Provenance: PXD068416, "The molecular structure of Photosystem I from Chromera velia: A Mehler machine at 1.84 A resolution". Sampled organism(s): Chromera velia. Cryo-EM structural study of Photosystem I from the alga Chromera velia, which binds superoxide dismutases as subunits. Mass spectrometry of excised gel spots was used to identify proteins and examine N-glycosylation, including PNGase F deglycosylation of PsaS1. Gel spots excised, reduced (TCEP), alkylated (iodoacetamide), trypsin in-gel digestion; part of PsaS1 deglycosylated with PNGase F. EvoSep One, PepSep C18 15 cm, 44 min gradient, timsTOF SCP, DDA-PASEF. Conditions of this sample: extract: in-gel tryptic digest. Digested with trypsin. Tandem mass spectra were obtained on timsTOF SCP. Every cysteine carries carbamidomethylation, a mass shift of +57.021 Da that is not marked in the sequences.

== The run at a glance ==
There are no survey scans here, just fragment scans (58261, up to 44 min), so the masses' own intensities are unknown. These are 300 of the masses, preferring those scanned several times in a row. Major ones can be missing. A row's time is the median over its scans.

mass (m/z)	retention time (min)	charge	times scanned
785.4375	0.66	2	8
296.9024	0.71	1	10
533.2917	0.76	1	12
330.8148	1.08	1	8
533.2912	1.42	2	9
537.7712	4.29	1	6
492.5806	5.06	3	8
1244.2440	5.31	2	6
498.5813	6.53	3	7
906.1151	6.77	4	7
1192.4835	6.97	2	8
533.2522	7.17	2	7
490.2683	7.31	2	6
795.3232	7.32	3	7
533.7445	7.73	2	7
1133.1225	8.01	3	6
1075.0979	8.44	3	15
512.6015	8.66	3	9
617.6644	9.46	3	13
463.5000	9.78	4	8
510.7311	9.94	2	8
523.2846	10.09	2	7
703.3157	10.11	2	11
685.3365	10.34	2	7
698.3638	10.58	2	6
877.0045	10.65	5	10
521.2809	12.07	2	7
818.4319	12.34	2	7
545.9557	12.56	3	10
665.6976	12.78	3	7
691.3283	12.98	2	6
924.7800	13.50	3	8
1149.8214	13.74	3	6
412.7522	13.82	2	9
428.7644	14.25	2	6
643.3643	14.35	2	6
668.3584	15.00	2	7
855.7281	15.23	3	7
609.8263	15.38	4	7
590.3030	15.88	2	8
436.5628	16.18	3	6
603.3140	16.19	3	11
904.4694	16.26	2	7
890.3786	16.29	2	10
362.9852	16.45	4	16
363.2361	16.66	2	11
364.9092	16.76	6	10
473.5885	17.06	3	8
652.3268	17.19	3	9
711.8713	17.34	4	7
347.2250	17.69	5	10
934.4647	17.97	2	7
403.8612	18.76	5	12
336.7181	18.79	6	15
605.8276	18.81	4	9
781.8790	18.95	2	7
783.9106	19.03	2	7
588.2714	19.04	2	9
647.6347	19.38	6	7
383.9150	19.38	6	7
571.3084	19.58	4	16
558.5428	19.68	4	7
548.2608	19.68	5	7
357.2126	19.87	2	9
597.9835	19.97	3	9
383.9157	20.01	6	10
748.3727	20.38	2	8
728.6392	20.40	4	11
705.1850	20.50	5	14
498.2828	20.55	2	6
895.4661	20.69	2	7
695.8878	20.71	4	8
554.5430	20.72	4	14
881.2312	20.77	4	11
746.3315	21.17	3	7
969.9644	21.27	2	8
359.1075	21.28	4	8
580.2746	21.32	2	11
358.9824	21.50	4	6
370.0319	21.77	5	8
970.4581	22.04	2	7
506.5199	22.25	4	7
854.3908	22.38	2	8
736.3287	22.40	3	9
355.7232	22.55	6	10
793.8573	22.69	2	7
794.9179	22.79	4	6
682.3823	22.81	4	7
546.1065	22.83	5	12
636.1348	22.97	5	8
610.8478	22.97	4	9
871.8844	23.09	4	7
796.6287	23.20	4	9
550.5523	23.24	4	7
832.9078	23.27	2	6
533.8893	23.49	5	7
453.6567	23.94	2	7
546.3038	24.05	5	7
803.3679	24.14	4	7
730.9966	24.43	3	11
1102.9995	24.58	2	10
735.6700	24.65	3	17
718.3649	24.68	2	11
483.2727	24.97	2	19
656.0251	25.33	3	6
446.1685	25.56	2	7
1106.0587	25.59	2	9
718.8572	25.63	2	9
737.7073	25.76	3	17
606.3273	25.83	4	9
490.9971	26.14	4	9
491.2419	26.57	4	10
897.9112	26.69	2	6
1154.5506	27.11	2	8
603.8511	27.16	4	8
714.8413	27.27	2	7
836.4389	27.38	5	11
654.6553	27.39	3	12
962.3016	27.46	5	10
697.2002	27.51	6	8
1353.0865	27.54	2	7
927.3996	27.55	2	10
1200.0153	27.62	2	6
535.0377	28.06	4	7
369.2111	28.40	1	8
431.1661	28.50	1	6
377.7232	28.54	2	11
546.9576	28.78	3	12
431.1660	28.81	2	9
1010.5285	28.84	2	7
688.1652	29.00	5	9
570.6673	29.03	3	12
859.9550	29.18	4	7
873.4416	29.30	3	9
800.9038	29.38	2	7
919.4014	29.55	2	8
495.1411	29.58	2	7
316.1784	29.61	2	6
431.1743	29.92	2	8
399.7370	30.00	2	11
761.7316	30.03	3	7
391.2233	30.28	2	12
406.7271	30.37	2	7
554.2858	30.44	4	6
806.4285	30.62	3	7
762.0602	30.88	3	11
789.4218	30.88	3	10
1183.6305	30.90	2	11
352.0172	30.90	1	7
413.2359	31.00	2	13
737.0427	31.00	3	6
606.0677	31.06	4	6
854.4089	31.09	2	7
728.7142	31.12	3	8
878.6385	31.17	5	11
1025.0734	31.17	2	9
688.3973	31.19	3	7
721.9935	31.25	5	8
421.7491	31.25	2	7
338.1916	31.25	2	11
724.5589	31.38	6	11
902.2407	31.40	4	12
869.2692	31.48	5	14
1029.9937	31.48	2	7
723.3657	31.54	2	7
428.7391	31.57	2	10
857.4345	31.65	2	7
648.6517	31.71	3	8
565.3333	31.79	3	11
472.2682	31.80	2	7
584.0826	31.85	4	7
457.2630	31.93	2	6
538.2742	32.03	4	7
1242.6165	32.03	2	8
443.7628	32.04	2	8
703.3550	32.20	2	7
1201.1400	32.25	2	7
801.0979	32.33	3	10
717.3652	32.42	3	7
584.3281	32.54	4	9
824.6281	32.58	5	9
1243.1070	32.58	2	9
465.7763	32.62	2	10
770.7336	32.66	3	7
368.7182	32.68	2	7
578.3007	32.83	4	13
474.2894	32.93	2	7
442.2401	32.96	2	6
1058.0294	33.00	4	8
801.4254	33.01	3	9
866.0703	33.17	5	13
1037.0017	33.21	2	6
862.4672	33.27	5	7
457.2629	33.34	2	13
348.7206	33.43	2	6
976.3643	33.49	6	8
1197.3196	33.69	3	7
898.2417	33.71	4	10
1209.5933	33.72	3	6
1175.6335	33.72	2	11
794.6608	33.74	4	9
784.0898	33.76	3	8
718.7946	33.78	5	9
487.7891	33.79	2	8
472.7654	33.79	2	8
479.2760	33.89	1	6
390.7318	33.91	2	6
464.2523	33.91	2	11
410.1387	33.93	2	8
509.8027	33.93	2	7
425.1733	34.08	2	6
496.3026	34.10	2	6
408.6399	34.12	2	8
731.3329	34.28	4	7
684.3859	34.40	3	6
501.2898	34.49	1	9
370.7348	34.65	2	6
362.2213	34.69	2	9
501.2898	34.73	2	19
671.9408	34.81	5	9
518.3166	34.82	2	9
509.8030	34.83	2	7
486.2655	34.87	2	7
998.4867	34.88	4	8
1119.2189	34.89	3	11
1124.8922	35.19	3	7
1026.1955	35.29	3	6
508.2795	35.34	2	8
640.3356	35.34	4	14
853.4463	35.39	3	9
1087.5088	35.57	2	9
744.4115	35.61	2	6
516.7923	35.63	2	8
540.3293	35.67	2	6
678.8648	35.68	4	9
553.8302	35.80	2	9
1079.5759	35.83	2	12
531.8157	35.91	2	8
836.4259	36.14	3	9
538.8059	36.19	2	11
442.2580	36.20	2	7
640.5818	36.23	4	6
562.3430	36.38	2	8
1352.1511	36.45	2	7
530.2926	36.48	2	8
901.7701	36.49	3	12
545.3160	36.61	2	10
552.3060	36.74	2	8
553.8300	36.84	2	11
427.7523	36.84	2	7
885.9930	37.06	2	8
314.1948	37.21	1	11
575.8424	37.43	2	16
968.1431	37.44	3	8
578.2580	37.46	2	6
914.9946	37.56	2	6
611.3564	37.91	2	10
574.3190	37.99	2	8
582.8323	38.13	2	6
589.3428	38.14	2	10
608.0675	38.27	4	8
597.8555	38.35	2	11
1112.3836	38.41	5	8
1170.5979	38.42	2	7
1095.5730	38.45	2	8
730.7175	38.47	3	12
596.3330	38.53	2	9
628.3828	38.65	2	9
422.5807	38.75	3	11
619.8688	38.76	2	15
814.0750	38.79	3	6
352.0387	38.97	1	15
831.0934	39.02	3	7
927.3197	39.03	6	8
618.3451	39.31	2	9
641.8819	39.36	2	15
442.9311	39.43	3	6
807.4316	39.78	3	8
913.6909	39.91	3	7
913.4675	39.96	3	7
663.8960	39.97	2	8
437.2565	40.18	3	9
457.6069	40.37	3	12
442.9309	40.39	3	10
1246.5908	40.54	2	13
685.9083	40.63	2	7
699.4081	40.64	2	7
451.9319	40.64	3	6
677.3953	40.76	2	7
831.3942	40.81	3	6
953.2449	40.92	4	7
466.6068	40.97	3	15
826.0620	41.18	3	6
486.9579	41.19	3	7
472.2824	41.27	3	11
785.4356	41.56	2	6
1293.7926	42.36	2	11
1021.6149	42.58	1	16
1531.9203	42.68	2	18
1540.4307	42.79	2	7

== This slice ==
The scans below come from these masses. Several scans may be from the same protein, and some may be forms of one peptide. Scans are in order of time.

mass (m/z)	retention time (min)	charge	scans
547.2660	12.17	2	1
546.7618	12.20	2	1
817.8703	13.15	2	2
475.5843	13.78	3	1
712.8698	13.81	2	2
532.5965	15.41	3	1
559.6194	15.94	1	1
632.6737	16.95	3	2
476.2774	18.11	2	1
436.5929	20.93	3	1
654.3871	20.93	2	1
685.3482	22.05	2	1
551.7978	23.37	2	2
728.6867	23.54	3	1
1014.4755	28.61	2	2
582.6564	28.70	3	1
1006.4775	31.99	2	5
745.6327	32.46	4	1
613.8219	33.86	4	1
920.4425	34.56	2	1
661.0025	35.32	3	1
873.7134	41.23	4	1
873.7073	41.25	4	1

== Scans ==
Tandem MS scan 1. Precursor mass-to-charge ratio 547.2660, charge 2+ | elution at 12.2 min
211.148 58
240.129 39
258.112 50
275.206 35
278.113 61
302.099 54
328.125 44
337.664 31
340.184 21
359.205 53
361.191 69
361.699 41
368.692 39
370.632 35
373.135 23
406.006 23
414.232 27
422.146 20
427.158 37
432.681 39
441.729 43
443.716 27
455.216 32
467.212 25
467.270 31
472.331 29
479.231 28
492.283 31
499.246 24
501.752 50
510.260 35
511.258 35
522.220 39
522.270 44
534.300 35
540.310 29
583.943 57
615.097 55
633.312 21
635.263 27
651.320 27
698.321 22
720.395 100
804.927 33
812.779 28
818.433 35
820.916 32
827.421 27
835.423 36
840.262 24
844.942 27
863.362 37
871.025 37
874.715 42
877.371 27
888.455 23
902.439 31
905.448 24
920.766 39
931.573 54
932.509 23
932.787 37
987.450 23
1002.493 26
Possible sequences:
  AGEDPIEYAK selected as M+1, tentative, 50%
From: ribulose-bisphosphate carboxylase (rbcL, D9J1X1, Chromera velia), if the peptide is right
Fragment assignments: 510.260 (y4), 720.395 (y6), 835.423 (y7), 258.112 (b3), 373.135 (b4)

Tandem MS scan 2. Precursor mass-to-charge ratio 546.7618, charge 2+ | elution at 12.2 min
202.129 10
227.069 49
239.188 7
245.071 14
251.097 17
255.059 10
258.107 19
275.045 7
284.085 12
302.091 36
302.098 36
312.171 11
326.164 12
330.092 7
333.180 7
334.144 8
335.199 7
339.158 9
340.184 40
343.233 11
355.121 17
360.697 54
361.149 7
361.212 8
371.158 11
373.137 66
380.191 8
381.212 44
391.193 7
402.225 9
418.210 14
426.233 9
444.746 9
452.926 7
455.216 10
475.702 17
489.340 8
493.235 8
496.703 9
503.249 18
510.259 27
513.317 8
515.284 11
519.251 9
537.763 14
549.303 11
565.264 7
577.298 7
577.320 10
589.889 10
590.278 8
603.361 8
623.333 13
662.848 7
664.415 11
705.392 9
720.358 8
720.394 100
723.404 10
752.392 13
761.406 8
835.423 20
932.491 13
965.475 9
Possible sequences:
  AGEDPIEYAK, confident, 98%
From: ribulose-bisphosphate carboxylase (rbcL, D9J1X1, Chromera velia)
Fragment assignments: 381.212 (y3), 510.259 (y4), 623.333 (y5), 312.171 (y5++), 720.394 (y6), 360.697 (y6++), 835.423 (y7), 418.210 (y7++), 258.107 (b3), 373.137 (b4), 493.235 (y4-NH3), 355.121 (b4-H2O), 565.264 (b6-H2O), 537.763 (prec-H2O++), 284.085 (int GED-H2O), 302.098 (int GED), 340.184 (int PIE), 503.249 (int PIEY)

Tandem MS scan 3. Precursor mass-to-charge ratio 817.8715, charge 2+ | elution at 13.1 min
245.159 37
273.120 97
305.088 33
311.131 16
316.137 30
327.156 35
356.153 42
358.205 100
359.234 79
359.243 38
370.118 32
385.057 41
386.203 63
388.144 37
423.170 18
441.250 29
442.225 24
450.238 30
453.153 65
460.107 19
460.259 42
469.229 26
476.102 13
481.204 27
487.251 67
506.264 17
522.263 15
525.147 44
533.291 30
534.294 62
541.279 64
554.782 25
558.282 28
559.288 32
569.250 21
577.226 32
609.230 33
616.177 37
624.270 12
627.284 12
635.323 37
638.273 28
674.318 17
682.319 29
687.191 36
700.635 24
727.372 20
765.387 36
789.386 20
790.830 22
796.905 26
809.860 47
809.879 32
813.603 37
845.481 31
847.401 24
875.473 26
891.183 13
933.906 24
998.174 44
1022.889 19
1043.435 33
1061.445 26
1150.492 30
Possible sequences:
  SANITADDPDEM(ox)IAR, confident, 99%
From: ribulose-bisphosphate carboxylase (rbcL, D9J1X1, Chromera velia)
Fragment assignments: 359.243 (y3), 635.323 (y5), 847.401 (y7), 273.120 (b3), 386.203 (b4), 487.251 (b5), 558.282 (b6)

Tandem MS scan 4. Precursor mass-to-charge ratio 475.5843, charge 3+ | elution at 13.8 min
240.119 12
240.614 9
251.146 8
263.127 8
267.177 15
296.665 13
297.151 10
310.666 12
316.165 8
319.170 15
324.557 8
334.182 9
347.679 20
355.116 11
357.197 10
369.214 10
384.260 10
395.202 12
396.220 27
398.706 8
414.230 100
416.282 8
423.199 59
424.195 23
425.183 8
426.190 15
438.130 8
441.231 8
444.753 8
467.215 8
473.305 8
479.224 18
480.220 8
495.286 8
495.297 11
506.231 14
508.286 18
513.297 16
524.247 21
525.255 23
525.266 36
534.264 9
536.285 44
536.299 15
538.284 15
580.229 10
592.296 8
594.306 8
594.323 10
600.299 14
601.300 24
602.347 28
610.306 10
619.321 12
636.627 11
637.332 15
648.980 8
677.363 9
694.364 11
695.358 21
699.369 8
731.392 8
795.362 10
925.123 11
Possible sequences:
  GLHDITGEEGKVVA, confident, 99%
From: ribulose-bisphosphate carboxylase (rbcL, D9J1X1, Chromera velia)
Fragment assignments: 416.282 (y4), 473.305 (y5), 602.347 (y6), 731.392 (y7), 423.199 (b4), 536.285 (b5), 637.332 (b6), 319.170 (b6++), 694.364 (b7), 347.679 (b7++), 357.197 (y7-H2O++), 619.321 (b6-H2O), 610.306 (b12-NH3++), 395.202 (a4), 508.286 (a5), 384.260 (int GKVV)

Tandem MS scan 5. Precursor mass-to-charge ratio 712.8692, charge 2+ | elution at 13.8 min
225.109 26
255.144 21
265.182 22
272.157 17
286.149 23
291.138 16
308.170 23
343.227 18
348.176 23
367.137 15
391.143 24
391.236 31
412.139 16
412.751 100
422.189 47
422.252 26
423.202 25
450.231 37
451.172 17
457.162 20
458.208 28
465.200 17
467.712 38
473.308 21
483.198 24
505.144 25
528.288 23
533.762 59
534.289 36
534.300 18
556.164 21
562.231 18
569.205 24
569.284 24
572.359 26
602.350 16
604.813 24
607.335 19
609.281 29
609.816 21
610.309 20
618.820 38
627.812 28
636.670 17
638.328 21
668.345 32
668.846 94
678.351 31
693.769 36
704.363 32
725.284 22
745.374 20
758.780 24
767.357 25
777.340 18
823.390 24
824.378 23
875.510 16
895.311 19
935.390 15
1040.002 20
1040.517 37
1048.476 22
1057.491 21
Same neutral mass as scan 4, in a different charge state and at about the same time. Shared peaks include scan 4's b4, y5 and y6.
Possible sequences:
  GLHDITGEEGKVVA, confident, 99%
From: ribulose-bisphosphate carboxylase (rbcL, D9J1X1, Chromera velia)
Fragment assignments: 473.308 (y5), 602.350 (y6), 627.812 (y12++), 308.170 (b3), 423.202 (b4), 823.390 (b8), 569.284 (b11++), 618.820 (b12++), 668.345 (b13++), 467.712 (b9-H2O++), 609.816 (b12-H2O++), 610.309 (b12-NH3++), 704.363 (prec-NH3++)

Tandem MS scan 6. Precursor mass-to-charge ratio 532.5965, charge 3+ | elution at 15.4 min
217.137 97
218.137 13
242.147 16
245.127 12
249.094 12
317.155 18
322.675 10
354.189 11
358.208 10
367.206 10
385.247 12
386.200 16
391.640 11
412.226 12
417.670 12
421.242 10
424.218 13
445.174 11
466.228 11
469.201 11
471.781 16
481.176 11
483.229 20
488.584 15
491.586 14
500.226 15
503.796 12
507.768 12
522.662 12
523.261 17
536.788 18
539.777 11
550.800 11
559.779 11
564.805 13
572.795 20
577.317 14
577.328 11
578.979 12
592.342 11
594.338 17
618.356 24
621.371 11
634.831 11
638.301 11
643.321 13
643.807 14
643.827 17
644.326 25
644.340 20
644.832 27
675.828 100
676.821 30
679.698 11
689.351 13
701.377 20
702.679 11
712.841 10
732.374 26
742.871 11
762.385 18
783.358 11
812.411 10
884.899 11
Possible sequences:
  MLGASGIHVGTM(ox)GYGK selected as M+1, tentative, 50%
  MLGASGIH(ox)VGTMGYGK selected as M+1, doubtful, 15%
From: ribulose-bisphosphate carboxylase (rbcL, D9J1X1, Chromera velia), if the peptide is right
Fragment assignments, taking the likeliest candidate: 424.218 (y4), 483.229 (y9++), 539.777 (y10++), 675.828 (y14++), 732.374 (y15++), 488.584 (y15+++), 559.779 (y11-NH3++), 638.301 (y13-H2O++), 643.827 (y14-CH4SO++), 217.137 (a2), 644.326 (y14-CH4SO++ iso1), 644.832 (y14-CH4SO++ iso2)

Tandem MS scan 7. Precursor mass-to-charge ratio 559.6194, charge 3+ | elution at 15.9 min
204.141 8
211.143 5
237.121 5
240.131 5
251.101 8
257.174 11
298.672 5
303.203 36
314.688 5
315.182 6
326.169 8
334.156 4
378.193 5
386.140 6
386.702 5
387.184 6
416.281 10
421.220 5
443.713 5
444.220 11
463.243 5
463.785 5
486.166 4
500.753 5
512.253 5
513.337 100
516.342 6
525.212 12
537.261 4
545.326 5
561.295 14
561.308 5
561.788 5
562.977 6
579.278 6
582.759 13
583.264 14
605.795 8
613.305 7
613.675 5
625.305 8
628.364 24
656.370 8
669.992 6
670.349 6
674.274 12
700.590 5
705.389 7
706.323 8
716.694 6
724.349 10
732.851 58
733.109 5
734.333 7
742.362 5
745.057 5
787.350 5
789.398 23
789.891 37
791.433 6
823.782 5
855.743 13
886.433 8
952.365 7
Possible sequences:
  VLGRETDDYDPIVGK, confident, 99%
From: ribulose-bisphosphate carboxylase (rbcL, D9J1X1, Chromera velia)
Fragment assignments: 303.203 (y3), 416.281 (y4), 513.337 (y5), 257.174 (y5++), 628.364 (y6), 314.688 (y6++), 791.433 (y7), 732.851 (y13++), 789.398 (y14++), 656.370 (b6), 886.433 (b8), 443.713 (b8++), 582.759 (b10++), 724.349 (y13-NH3++), 211.143 (int PI), 326.169 (int DPI), 444.220 (int GRET), 583.264 (b10++ iso1)

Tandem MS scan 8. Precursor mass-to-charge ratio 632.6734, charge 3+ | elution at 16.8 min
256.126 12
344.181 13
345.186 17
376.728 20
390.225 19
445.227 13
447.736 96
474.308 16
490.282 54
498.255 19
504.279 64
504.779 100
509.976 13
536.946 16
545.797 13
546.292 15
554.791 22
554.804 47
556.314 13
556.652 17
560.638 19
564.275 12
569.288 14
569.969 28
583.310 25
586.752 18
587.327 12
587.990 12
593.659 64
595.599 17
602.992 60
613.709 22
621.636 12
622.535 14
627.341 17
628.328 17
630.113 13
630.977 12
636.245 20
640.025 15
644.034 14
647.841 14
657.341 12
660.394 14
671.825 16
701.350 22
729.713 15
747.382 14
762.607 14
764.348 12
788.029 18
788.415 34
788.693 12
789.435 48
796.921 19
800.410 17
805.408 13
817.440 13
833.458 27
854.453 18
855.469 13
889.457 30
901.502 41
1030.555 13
Possible sequences:
  TELKGLHDITGEEGKVVA, confident, 99%
From: ribulose-bisphosphate carboxylase (rbcL, D9J1X1, Chromera velia)
Fragment assignments: 788.415 (y8), 889.457 (y9), 445.227 (y9++), 833.458 (y16++), 344.181 (b3), 390.225 (b7++), 447.736 (b8++), 504.279 (b9++), 554.804 (b10++), 583.310 (b11++), 647.841 (b12++), 854.453 (b16++), 545.797 (b10-H2O++), 546.292 (b10-NH3++)

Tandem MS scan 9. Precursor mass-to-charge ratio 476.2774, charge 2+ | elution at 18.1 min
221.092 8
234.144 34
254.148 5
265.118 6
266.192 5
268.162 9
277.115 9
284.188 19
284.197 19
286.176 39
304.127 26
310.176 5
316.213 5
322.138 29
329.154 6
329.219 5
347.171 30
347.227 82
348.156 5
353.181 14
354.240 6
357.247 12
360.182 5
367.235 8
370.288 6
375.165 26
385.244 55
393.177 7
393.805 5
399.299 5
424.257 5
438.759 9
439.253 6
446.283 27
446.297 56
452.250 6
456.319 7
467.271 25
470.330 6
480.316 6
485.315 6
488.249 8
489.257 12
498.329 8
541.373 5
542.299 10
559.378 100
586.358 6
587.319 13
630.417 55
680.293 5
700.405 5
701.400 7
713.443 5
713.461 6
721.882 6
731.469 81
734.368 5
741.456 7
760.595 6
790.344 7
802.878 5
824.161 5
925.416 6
Possible sequences:
  GYTALVLSK, confident, 98%
From: ribulose-bisphosphate carboxylase (rbcL, D9J1X1, Chromera velia)
Fragment assignments: 234.144 (y2), 347.227 (y3), 446.297 (y4), 559.378 (y5), 630.417 (y6), 731.469 (y7), 221.092 (b2), 322.138 (b3), 393.177 (b4), 329.219 (y3-H2O), 541.373 (y5-H2O), 713.461 (y7-H2O), 438.759 (y8-H2O++), 439.253 (y8-NH3++), 304.127 (b3-H2O), 375.165 (b4-H2O), 488.249 (b5-H2O), 587.319 (b6-H2O), 700.405 (b7-H2O), 467.271 (prec-H2O++), 265.118 (int YT), 284.197 (int ALV), 286.176 (int TAL), 385.244 (int TALV)

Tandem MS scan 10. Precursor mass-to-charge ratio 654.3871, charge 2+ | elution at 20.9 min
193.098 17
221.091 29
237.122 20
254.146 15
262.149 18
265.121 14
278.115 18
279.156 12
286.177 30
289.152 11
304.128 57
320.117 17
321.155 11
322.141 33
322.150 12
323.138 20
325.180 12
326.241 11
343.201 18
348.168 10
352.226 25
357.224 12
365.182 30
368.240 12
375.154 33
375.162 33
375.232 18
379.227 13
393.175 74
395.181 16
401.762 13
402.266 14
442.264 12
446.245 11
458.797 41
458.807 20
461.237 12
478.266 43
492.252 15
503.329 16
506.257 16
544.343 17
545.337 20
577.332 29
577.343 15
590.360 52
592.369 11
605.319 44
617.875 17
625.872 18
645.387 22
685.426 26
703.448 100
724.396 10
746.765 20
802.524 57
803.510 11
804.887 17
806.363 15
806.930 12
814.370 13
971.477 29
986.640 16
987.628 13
Against scan 9, this peptide measures about 356.22 Da heavier. Recurring here: scan 9's b2, b3 and b4. Shifted by that mass: scan 9's y2 to 590.360 (y5 here), y3 to 703.448 (y6 here), y4 to 802.524 (y7 here), y6 to 986.640 (y9 here).
Possible sequences:
  GYTALVLSKISR, confident, 99%
From: ribulose-bisphosphate carboxylase (rbcL, D9J1X1, Chromera velia)
Fragment assignments: 262.149 (y2), 375.232 (y3), 503.329 (y4), 590.360 (y5), 703.448 (y6), 352.226 (y6++), 802.524 (y7), 401.762 (y7++), 986.640 (y9), 544.343 (y10++), 625.872 (y11++), 221.091 (b2), 322.141 (b3), 393.175 (b4), 506.257 (b5), 605.319 (b6), 357.224 (y3-H2O), 685.426 (y6-H2O), 304.128 (b3-H2O), 375.162 (b4-H2O), 193.098 (a2), 365.182 (a4), 478.266 (a5), 577.332 (a6), 645.387 (prec-H2O++), 286.177 (int TAL), 326.241 (int LVL)

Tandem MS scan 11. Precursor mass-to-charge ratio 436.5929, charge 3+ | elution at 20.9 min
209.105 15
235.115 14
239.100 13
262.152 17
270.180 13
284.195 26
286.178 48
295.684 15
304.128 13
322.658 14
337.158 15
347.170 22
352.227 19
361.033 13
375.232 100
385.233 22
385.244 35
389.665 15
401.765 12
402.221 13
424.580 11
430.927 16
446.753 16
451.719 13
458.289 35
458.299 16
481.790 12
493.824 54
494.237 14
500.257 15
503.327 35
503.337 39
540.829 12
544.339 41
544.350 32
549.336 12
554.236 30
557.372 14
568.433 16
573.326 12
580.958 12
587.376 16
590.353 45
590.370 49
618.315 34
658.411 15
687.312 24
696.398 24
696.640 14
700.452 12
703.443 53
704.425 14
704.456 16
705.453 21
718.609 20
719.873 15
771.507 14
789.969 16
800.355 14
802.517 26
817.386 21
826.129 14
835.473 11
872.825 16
Same neutral mass as scan 10, in a different charge state and at about the same time. The peaks in common include scan 10's y3, y4, y5, y6, y6++, y7, y7++ and y10++.
Possible sequences:
  GYTALVLSKISR, confident, 99%
From: ribulose-bisphosphate carboxylase (rbcL, D9J1X1, Chromera velia)
Fragment assignments: 262.152 (y2), 375.232 (y3), 503.327 (y4), 590.370 (y5), 295.684 (y5++), 703.443 (y6), 352.227 (y6++), 802.517 (y7), 401.765 (y7++), 458.299 (y8++), 493.824 (y9++), 544.350 (y10++), 573.326 (y5-NH3), 304.128 (b3-H2O), 284.195 (int ALV), 286.178 (int TAL), 385.244 (int TALV)

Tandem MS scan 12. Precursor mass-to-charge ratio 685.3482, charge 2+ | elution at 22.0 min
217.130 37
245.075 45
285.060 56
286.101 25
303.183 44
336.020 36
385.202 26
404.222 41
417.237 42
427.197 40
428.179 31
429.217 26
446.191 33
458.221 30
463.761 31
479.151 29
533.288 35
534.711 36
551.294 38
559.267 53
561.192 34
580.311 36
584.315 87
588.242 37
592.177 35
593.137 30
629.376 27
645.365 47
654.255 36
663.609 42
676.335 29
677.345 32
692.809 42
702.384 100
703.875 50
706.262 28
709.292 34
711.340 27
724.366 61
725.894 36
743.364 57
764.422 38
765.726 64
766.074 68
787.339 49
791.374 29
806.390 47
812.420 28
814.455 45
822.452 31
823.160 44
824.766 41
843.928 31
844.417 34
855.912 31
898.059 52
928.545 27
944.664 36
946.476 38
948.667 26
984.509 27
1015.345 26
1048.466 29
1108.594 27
Possible sequences:
  SDKDIVYMLER selected as M+1, tentative, 40%
From: ribulose-bisphosphate carboxylase (rbcL, D9J1X1, Chromera velia), if the peptide is right
Fragment assignments: 711.340 (y5), 446.191 (b4), 559.267 (b5), 428.179 (b4-H2O), 676.335 (prec-NH3++)

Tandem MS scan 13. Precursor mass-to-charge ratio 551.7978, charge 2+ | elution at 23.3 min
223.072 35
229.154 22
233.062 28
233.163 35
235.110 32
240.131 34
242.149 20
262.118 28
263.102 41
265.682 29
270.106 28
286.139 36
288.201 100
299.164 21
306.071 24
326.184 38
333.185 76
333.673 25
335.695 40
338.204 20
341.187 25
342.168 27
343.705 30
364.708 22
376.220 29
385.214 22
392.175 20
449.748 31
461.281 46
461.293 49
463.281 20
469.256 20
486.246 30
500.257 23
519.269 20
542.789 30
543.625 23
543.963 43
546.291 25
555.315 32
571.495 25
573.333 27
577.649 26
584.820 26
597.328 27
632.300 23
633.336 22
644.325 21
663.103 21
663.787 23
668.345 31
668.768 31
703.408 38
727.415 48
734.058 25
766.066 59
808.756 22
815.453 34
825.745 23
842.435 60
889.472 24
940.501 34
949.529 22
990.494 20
Possible sequences:
  LFDGPAVDIR, confident, 99%
From: ribulose-bisphosphate carboxylase (rbcL, D9J1X1, Chromera velia)
Fragment assignments: 288.201 (y2), 573.333 (y5), 335.695 (y6++), 727.415 (y7), 842.435 (y8), 385.214 (y3-H2O), 555.315 (y5-H2O), 486.246 (y9-H2O++), 233.163 (a2), 542.789 (prec-H2O++), 270.106 (int DGP), 286.139 (int AVD)

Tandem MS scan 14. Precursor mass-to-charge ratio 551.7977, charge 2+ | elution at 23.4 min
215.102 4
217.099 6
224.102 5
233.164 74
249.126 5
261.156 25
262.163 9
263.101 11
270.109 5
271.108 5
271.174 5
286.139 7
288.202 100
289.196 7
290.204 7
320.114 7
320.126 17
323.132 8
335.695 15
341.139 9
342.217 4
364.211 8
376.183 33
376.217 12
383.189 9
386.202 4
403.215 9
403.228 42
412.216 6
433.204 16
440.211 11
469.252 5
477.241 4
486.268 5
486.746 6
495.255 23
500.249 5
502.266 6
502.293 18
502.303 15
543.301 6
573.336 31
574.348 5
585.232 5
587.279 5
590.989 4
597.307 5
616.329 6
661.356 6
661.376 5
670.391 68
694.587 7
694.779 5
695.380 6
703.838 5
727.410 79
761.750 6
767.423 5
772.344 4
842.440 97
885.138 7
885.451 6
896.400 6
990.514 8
Same precursor as scan 13 and at about the same time. Shared peaks include scan 13's y2, y5, y6++, y7 and y8.
Possible sequences:
  LFDGPAVDIR, confident, 99%
From: ribulose-bisphosphate carboxylase (rbcL, D9J1X1, Chromera velia)
Fragment assignments: 288.202 (y2), 403.228 (y3), 502.293 (y4), 573.336 (y5), 670.391 (y6), 335.695 (y6++), 727.410 (y7), 364.211 (y7++), 842.440 (y8), 495.255 (y9++), 261.156 (b2), 376.183 (b3), 433.204 (b4), 271.174 (y2-NH3), 386.202 (y3-NH3), 486.746 (y9-NH3++), 233.164 (a2), 215.102 (int VD), 263.101 (int FD), 270.109 (int DGP), 286.139 (int AVD), 383.189 (int PAVD)

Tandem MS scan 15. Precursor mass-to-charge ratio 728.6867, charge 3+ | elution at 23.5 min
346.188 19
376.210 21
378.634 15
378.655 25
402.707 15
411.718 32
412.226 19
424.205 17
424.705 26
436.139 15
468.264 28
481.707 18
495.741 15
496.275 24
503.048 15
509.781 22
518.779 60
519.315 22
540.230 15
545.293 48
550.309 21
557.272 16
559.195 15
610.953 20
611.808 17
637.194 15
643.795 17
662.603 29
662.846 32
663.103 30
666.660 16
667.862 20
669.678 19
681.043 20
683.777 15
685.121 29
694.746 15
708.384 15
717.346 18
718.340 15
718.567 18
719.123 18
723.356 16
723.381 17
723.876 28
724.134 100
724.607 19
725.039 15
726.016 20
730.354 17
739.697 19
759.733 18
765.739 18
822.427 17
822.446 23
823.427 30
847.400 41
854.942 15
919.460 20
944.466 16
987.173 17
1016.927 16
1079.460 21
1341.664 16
Possible sequences:
  RVFFSANITADDPDEM(ox)IAR, fairly confident, 90%
From: ribulose-bisphosphate carboxylase (rbcL, D9J1X1, Chromera velia)
Fragment assignments: 847.400 (y7), 424.205 (y7++), 481.707 (y8++), 550.309 (b4), 708.384 (b6), 822.427 (b7), 411.718 (b7++), 468.264 (b8++), 518.779 (b9++), 611.808 (b11++), 346.188 (b6-NH3++), 402.707 (b7-H2O++), 509.781 (b9-H2O++), 545.293 (b10-H2O++)

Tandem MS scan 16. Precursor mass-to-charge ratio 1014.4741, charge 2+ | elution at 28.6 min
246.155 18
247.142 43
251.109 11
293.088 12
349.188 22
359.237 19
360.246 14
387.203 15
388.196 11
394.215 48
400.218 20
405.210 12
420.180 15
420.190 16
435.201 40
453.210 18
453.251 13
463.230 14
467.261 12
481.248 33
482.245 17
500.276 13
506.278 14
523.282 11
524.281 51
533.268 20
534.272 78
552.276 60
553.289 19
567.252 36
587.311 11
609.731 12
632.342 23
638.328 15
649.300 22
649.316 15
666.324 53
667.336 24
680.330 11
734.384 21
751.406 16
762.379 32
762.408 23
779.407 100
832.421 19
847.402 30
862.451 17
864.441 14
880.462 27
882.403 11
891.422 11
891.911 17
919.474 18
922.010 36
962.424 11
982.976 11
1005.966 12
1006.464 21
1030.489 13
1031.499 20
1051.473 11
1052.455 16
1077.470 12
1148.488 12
Relative to scan 15, this peptide measures about 156.10 Da lighter. Shared peaks include scan 15's y7. Moved by the same mass: scan 15's b4 to 394.215 (b3 here), b6 to 552.276 (b5 here), b7 to 666.324 (b6 here).
Possible sequences:
  VFFSANITADDPDEM(ox)IAR, confident, 99%
From: ribulose-bisphosphate carboxylase (rbcL, D9J1X1, Chromera velia)
Fragment assignments: 246.155 (y2), 359.237 (y3), 506.278 (y4), 847.402 (y7), 962.424 (y8), 1077.470 (y9), 1148.488 (y10), 247.142 (b2), 394.215 (b3), 481.248 (b4), 552.276 (b5), 666.324 (b6), 779.407 (b7), 880.462 (b8), 882.403 (y16-H2O++), 463.230 (b4-H2O), 534.272 (b5-H2O), 649.300 (b6-NH3), 762.379 (b7-NH3), 862.451 (b8-H2O), 453.251 (a4), 638.328 (a6), 1005.966 (prec-NH3++), 400.218 (int ANIT), 420.190 (int FSAN), 453.210 (int FFSA), 1006.464 (prec-NH3++ iso1)

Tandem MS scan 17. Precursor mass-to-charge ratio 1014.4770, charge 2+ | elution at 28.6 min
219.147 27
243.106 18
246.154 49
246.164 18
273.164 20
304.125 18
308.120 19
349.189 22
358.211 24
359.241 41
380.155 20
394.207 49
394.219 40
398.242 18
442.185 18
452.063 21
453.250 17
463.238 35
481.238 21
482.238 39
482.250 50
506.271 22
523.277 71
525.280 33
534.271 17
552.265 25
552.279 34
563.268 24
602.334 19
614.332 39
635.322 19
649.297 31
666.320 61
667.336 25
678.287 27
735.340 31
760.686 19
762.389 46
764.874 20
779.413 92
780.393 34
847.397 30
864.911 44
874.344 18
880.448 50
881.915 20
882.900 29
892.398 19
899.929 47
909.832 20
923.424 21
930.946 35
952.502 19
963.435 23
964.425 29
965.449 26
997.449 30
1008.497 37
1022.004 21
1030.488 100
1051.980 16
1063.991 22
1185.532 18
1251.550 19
The same precursor as scan 16 and at about the same time. Recurring here: that scan's b5, b6, b7, b8, y2, y3, y4 and y7.
Possible sequences:
  VFFSANITADDPDEM(ox)IAR, confident, 99%
From: ribulose-bisphosphate carboxylase (rbcL, D9J1X1, Chromera velia)
Fragment assignments: 246.154 (y2), 359.241 (y3), 506.271 (y4), 635.322 (y5), 847.397 (y7), 394.207 (b3), 481.238 (b4), 552.279 (b5), 666.320 (b6), 779.413 (b7), 880.448 (b8), 1185.532 (y11-CH4SO), 882.900 (y16-NH3++), 463.238 (b4-H2O), 534.271 (b5-H2O), 649.297 (b6-NH3), 762.389 (b7-NH3), 219.147 (a2), 453.250 (a4)

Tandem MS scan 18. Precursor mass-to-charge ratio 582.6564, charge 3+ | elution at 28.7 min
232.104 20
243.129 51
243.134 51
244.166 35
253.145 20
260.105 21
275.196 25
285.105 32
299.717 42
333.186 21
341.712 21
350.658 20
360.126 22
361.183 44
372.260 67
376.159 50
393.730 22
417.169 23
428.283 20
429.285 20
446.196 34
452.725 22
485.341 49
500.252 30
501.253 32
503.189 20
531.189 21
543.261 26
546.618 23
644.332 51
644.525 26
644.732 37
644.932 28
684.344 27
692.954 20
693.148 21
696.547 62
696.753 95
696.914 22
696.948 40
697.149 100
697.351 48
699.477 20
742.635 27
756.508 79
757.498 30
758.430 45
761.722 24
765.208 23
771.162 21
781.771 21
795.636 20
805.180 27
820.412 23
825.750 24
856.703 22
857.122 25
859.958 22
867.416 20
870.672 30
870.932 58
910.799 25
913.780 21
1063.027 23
Possible sequences:
  TEWNGGFVVGTIIKPK, confident, 99%
From: ribulose-bisphosphate carboxylase (rbcL, D9J1X1, Chromera velia)
Fragment assignments: 244.166 (y2), 372.260 (y3), 485.341 (y4), 299.717 (y5++), 699.477 (y6), 756.508 (y7), 428.283 (y8++), 758.430 (y14++), 417.169 (b3)

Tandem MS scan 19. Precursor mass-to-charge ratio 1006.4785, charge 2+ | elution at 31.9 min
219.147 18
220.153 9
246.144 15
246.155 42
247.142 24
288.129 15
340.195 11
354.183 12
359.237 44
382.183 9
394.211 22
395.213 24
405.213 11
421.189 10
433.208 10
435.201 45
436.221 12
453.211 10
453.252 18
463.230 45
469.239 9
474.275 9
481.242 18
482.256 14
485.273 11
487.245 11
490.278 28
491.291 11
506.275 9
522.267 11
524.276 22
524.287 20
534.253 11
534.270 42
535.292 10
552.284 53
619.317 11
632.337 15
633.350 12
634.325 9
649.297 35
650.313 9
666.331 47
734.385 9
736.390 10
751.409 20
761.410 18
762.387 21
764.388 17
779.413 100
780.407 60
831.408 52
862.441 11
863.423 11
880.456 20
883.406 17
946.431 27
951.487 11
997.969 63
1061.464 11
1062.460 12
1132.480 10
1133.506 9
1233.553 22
Against scan 16, the neutral mass is about 15.99 Da lighter. Shared peaks include scan 16's b3, b4, b5, b6, b7, b8, y2 and y3. Shifted by that mass: that scan's y4 to 490.278, y7 to 831.408, y8 to 946.431, y9 to 1061.464, y10 to 1132.480.
Possible sequences:
  VFFSANITADDPDEMIAR, confident, 99%
From: ribulose-bisphosphate carboxylase (rbcL, D9J1X1, Chromera velia)
Fragment assignments: 246.155 (y2), 359.237 (y3), 490.278 (y4), 619.317 (y5), 831.408 (y7), 946.431 (y8), 1061.464 (y9), 1132.480 (y10), 1233.553 (y11), 883.406 (y16++), 247.142 (b2), 394.211 (b3), 481.242 (b4), 552.284 (b5), 666.331 (b6), 779.413 (b7), 880.456 (b8), 951.487 (b9), 463.230 (b4-H2O), 534.270 (b5-H2O), 649.297 (b6-NH3), 761.410 (b7-H2O), 762.387 (b7-NH3), 862.441 (b8-H2O), 863.423 (b8-NH3), 219.147 (a2), 453.252 (a4), 524.287 (a5), 751.409 (a7), 997.969 (prec-NH3++), 453.211 (int FFSA), 1062.460 (y9 iso1)

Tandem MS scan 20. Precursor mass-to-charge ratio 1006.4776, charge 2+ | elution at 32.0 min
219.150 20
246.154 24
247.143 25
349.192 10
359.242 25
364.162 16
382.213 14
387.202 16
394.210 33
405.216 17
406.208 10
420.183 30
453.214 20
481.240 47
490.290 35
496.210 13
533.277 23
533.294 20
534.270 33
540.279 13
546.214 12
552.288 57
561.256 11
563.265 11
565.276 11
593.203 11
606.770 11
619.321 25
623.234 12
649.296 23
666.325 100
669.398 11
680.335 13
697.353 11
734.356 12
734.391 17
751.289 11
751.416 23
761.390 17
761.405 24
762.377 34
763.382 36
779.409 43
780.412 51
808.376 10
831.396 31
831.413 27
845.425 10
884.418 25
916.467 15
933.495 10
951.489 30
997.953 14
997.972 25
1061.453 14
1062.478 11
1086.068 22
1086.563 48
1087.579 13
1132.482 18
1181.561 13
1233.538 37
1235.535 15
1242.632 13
Same precursor as scan 19 and at about the same time. Shared peaks include that scan's y2, y3, y4, y5, y7, y9, y10 and y11.
Possible sequences:
  VFFSANITADDPDEMIAR, confident, 99%
From: ribulose-bisphosphate carboxylase (rbcL, D9J1X1, Chromera velia)
Fragment assignments: 246.154 (y2), 359.242 (y3), 490.290 (y4), 619.321 (y5), 734.356 (y6), 831.396 (y7), 1061.453 (y9), 1132.482 (y10), 1233.538 (y11), 247.143 (b2), 394.210 (b3), 481.240 (b4), 552.288 (b5), 666.325 (b6), 779.409 (b7), 951.489 (b9), 1181.561 (b11), 534.270 (b5-H2O), 649.296 (b6-NH3), 761.405 (b7-H2O), 762.377 (b7-NH3), 933.495 (b9-H2O), 219.150 (a2), 751.416 (a7), 997.953 (prec-NH3++), 420.183 (int FSAN), 453.214 (int FFSA)

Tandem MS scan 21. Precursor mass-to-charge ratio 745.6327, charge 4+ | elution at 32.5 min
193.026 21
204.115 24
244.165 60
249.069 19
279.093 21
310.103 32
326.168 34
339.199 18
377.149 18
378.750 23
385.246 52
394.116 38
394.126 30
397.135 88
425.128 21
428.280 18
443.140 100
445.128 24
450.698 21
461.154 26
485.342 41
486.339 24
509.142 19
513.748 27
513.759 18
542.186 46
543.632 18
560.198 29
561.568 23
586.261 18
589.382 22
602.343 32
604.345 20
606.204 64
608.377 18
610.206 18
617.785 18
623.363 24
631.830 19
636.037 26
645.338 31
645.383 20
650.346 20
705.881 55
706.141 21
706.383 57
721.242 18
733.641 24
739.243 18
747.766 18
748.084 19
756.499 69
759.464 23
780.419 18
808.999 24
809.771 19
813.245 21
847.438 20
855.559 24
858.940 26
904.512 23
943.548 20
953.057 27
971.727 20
Possible sequences:
  ETDDYDPIVGKTEWNGGFVVGTIIKPK selected as M+1, tentative, 45%
  ETDDYDPIVGKTEWN(deam)GGFVVGTIIKPK, tentative, 45%
From: ribulose-bisphosphate carboxylase (rbcL, D9J1X1, Chromera velia)
Fragment assignments, taking the likeliest candidate: 244.165 (y2), 485.342 (y4), 756.499 (y7), 378.750 (y7++), 855.559 (y8), 428.280 (y8++), 608.377 (y12++), 461.154 (b4), 739.243 (b6), 443.140 (b4-H2O), 606.204 (b5-H2O), 721.242 (b6-H2O), 326.168 (int DPI), 385.246 (int GTII), 394.126 (int DDY)

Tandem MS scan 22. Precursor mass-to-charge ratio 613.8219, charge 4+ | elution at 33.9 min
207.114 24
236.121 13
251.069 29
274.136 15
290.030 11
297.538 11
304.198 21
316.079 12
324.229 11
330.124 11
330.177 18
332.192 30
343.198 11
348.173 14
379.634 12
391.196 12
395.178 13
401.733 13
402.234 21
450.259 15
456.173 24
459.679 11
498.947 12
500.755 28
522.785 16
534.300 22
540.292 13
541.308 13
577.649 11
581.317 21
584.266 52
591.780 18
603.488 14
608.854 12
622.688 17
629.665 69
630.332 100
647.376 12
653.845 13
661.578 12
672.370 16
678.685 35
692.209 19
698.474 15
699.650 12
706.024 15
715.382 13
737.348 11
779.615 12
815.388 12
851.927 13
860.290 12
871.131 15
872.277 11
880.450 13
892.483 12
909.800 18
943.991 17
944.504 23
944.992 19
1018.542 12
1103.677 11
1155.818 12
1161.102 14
Possible sequences: no peptide assigned

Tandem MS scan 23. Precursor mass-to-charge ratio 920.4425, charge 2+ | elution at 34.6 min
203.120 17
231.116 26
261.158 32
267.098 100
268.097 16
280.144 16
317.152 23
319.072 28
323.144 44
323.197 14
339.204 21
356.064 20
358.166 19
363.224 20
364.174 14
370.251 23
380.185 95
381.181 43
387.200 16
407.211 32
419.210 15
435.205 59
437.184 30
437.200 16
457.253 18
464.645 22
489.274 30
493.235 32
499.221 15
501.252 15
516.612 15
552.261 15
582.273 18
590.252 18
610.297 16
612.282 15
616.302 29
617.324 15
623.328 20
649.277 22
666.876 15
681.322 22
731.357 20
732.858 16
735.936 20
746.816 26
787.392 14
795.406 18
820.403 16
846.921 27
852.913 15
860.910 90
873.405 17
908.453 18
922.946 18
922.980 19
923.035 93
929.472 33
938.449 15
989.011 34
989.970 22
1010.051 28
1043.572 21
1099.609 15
Possible sequences:
  MVGFFENLTHANVIM(ox)T, confident, 99%
From: ribulose-bisphosphate carboxylase (rbcL, D9J1X1, Chromera velia)
Fragment assignments: 267.098 (y2), 380.185 (y3), 231.116 (b2), 435.205 (b4), 582.273 (b5), 938.449 (b8), 681.322 (b12++), 787.392 (b14++), 860.910 (b15++), 203.120 (a2), 407.211 (a4), 323.144 (int HAN)

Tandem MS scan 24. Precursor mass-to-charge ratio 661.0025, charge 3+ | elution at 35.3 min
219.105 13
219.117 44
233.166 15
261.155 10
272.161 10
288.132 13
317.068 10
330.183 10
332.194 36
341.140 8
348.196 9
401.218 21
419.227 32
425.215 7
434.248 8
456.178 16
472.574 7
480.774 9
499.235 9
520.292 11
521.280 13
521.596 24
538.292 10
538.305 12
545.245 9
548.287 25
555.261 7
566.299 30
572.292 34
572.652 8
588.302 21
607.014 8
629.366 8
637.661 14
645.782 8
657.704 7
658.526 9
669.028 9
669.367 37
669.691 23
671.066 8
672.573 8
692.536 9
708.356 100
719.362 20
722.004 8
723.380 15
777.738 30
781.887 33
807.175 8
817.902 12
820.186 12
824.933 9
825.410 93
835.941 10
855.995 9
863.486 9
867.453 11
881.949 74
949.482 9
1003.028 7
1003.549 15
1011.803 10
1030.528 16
Possible sequences:
  AFISFPGDADKLFPNWR, confident, 99%
From: ribulose-bisphosphate carboxylase (rbcL, D9J1X1, Chromera velia)
Fragment assignments: 572.292 (y4), 719.362 (y5), 480.774 (y7++), 538.292 (y8++), 708.356 (y12++), 781.887 (y13++), 825.410 (y14++), 881.949 (y15++), 588.302 (y15+++), 219.117 (b2), 332.194 (b3), 419.227 (b4), 566.299 (b5), 555.261 (y4-NH3), 401.218 (b4-H2O), 548.287 (b5-H2O), 538.305 (a5)

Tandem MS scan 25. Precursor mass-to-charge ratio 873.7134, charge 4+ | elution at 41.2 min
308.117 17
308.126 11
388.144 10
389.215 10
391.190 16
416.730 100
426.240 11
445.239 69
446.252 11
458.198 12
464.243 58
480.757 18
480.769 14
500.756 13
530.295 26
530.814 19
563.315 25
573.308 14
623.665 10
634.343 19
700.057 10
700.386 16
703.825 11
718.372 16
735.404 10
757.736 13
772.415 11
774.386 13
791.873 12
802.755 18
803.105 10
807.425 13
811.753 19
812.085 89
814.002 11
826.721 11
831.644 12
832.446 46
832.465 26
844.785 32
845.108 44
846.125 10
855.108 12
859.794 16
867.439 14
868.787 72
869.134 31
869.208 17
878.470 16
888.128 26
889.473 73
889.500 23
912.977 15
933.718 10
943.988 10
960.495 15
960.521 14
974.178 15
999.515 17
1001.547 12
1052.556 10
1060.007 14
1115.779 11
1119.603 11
Possible sequences:
  GKYVLGQFDHLAEQVSLLVDGYVAGPTAVTTSR, fairly confident, 90%
From: ribulose-bisphosphate carboxylase (rbcL, D9J1X1, Chromera velia)
Fragment assignments: 464.243 (y4), 563.315 (y5), 634.343 (y6), 735.404 (y7), 832.446 (y8), 416.730 (y8++), 889.473 (y9), 445.239 (y9++), 960.521 (y10), 480.757 (y10++), 530.295 (y11++), 700.057 (b19+++), 811.753 (b22+++), 844.785 (b23+++), 718.372 (y7-NH3), 869.208 (prec-H2O++++), 700.386 (b19+++ iso1)

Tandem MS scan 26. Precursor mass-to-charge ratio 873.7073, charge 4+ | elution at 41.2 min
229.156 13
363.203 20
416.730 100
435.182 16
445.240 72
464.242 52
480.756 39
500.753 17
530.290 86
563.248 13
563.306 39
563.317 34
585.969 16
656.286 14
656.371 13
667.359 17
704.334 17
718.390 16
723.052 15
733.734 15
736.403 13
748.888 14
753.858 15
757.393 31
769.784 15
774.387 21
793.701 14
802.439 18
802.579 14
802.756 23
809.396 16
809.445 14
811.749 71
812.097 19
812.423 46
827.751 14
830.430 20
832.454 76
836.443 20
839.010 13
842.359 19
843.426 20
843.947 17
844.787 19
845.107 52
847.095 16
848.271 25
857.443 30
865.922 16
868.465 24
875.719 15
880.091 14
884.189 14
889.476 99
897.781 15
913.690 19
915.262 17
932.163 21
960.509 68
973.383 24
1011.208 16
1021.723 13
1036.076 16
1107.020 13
Same precursor as scan 25 and at about the same time. Recurring here: that scan's y5, y8, y8++, y9, y9++, y10, y10++ and y11++.
Possible sequences:
  GKYVLGQFDHLAEQVSLLVDGYVAGPTAVTTSR, fairly confident, 90%
From: ribulose-bisphosphate carboxylase (rbcL, D9J1X1, Chromera velia)
Fragment assignments: 363.203 (y3), 464.242 (y4), 563.317 (y5), 832.454 (y8), 416.730 (y8++), 889.476 (y9), 445.240 (y9++), 960.509 (y10), 480.756 (y10++), 530.290 (y11++), 843.426 (b15++), 757.393 (b21+++), 811.749 (b22+++), 844.787 (b23+++), 868.465 (b24+++)

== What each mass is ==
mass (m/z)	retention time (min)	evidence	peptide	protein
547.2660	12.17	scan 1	AGEDPIEYAK selected as M+1 (uncertain)	rbcL, if the peptide is right
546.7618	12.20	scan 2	AGEDPIEYAK	rbcL
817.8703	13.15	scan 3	SANITADDPDEM(ox)IAR	rbcL
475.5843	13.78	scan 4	GLHDITGEEGKVVA	rbcL
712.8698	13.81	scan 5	GLHDITGEEGKVVA	rbcL
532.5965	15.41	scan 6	MLGASGIHVGTM(ox)GYGK selected as M+1 (only a guess)	rbcL, if the peptide is right
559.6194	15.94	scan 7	VLGRETDDYDPIVGK	rbcL
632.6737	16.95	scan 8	TELKGLHDITGEEGKVVA	rbcL
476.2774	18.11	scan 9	GYTALVLSK	rbcL
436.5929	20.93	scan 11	GYTALVLSKISR	rbcL
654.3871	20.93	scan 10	GYTALVLSKISR	rbcL
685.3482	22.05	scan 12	SDKDIVYMLER selected as M+1 (only a guess)	rbcL, if the peptide is right
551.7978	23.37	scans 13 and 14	LFDGPAVDIR	rbcL
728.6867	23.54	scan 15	RVFFSANITADDPDEM(ox)IAR	rbcL
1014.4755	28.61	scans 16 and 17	VFFSANITADDPDEM(ox)IAR	rbcL
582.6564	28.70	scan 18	TEWNGGFVVGTIIKPK	rbcL
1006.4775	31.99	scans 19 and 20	VFFSANITADDPDEMIAR	rbcL
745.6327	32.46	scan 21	ETDDYDPIVGKTEWNGGFVVGTIIKPK selected as M+1 (uncertain)	rbcL
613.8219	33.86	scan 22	unknown	-
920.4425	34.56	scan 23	MVGFFENLTHANVIM(ox)T	rbcL
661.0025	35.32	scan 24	AFISFPGDADKLFPNWR	rbcL
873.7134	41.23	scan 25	GKYVLGQFDHLAEQVSLLVDGYVAGPTAVTTSR	rbcL
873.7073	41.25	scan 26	GKYVLGQFDHLAEQVSLLVDGYVAGPTAVTTSR	rbcL

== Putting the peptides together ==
- Scans 2, 3, 4, 5, 7, 8, 9, 10, 11, 13, 14, 15, 16, 17, 18, 19, 20, 21, 23, 24, 25 and 26: 15 peptides of ribulose-bisphosphate carboxylase (rbcL, D9J1X1, Chromera velia). These scans cover residues 204-213, 218-248, 305-356, 382-393, 456-471, 499-508 and 516-550 of its 550 residues. Scans 1, 6 and 12 may belong here too.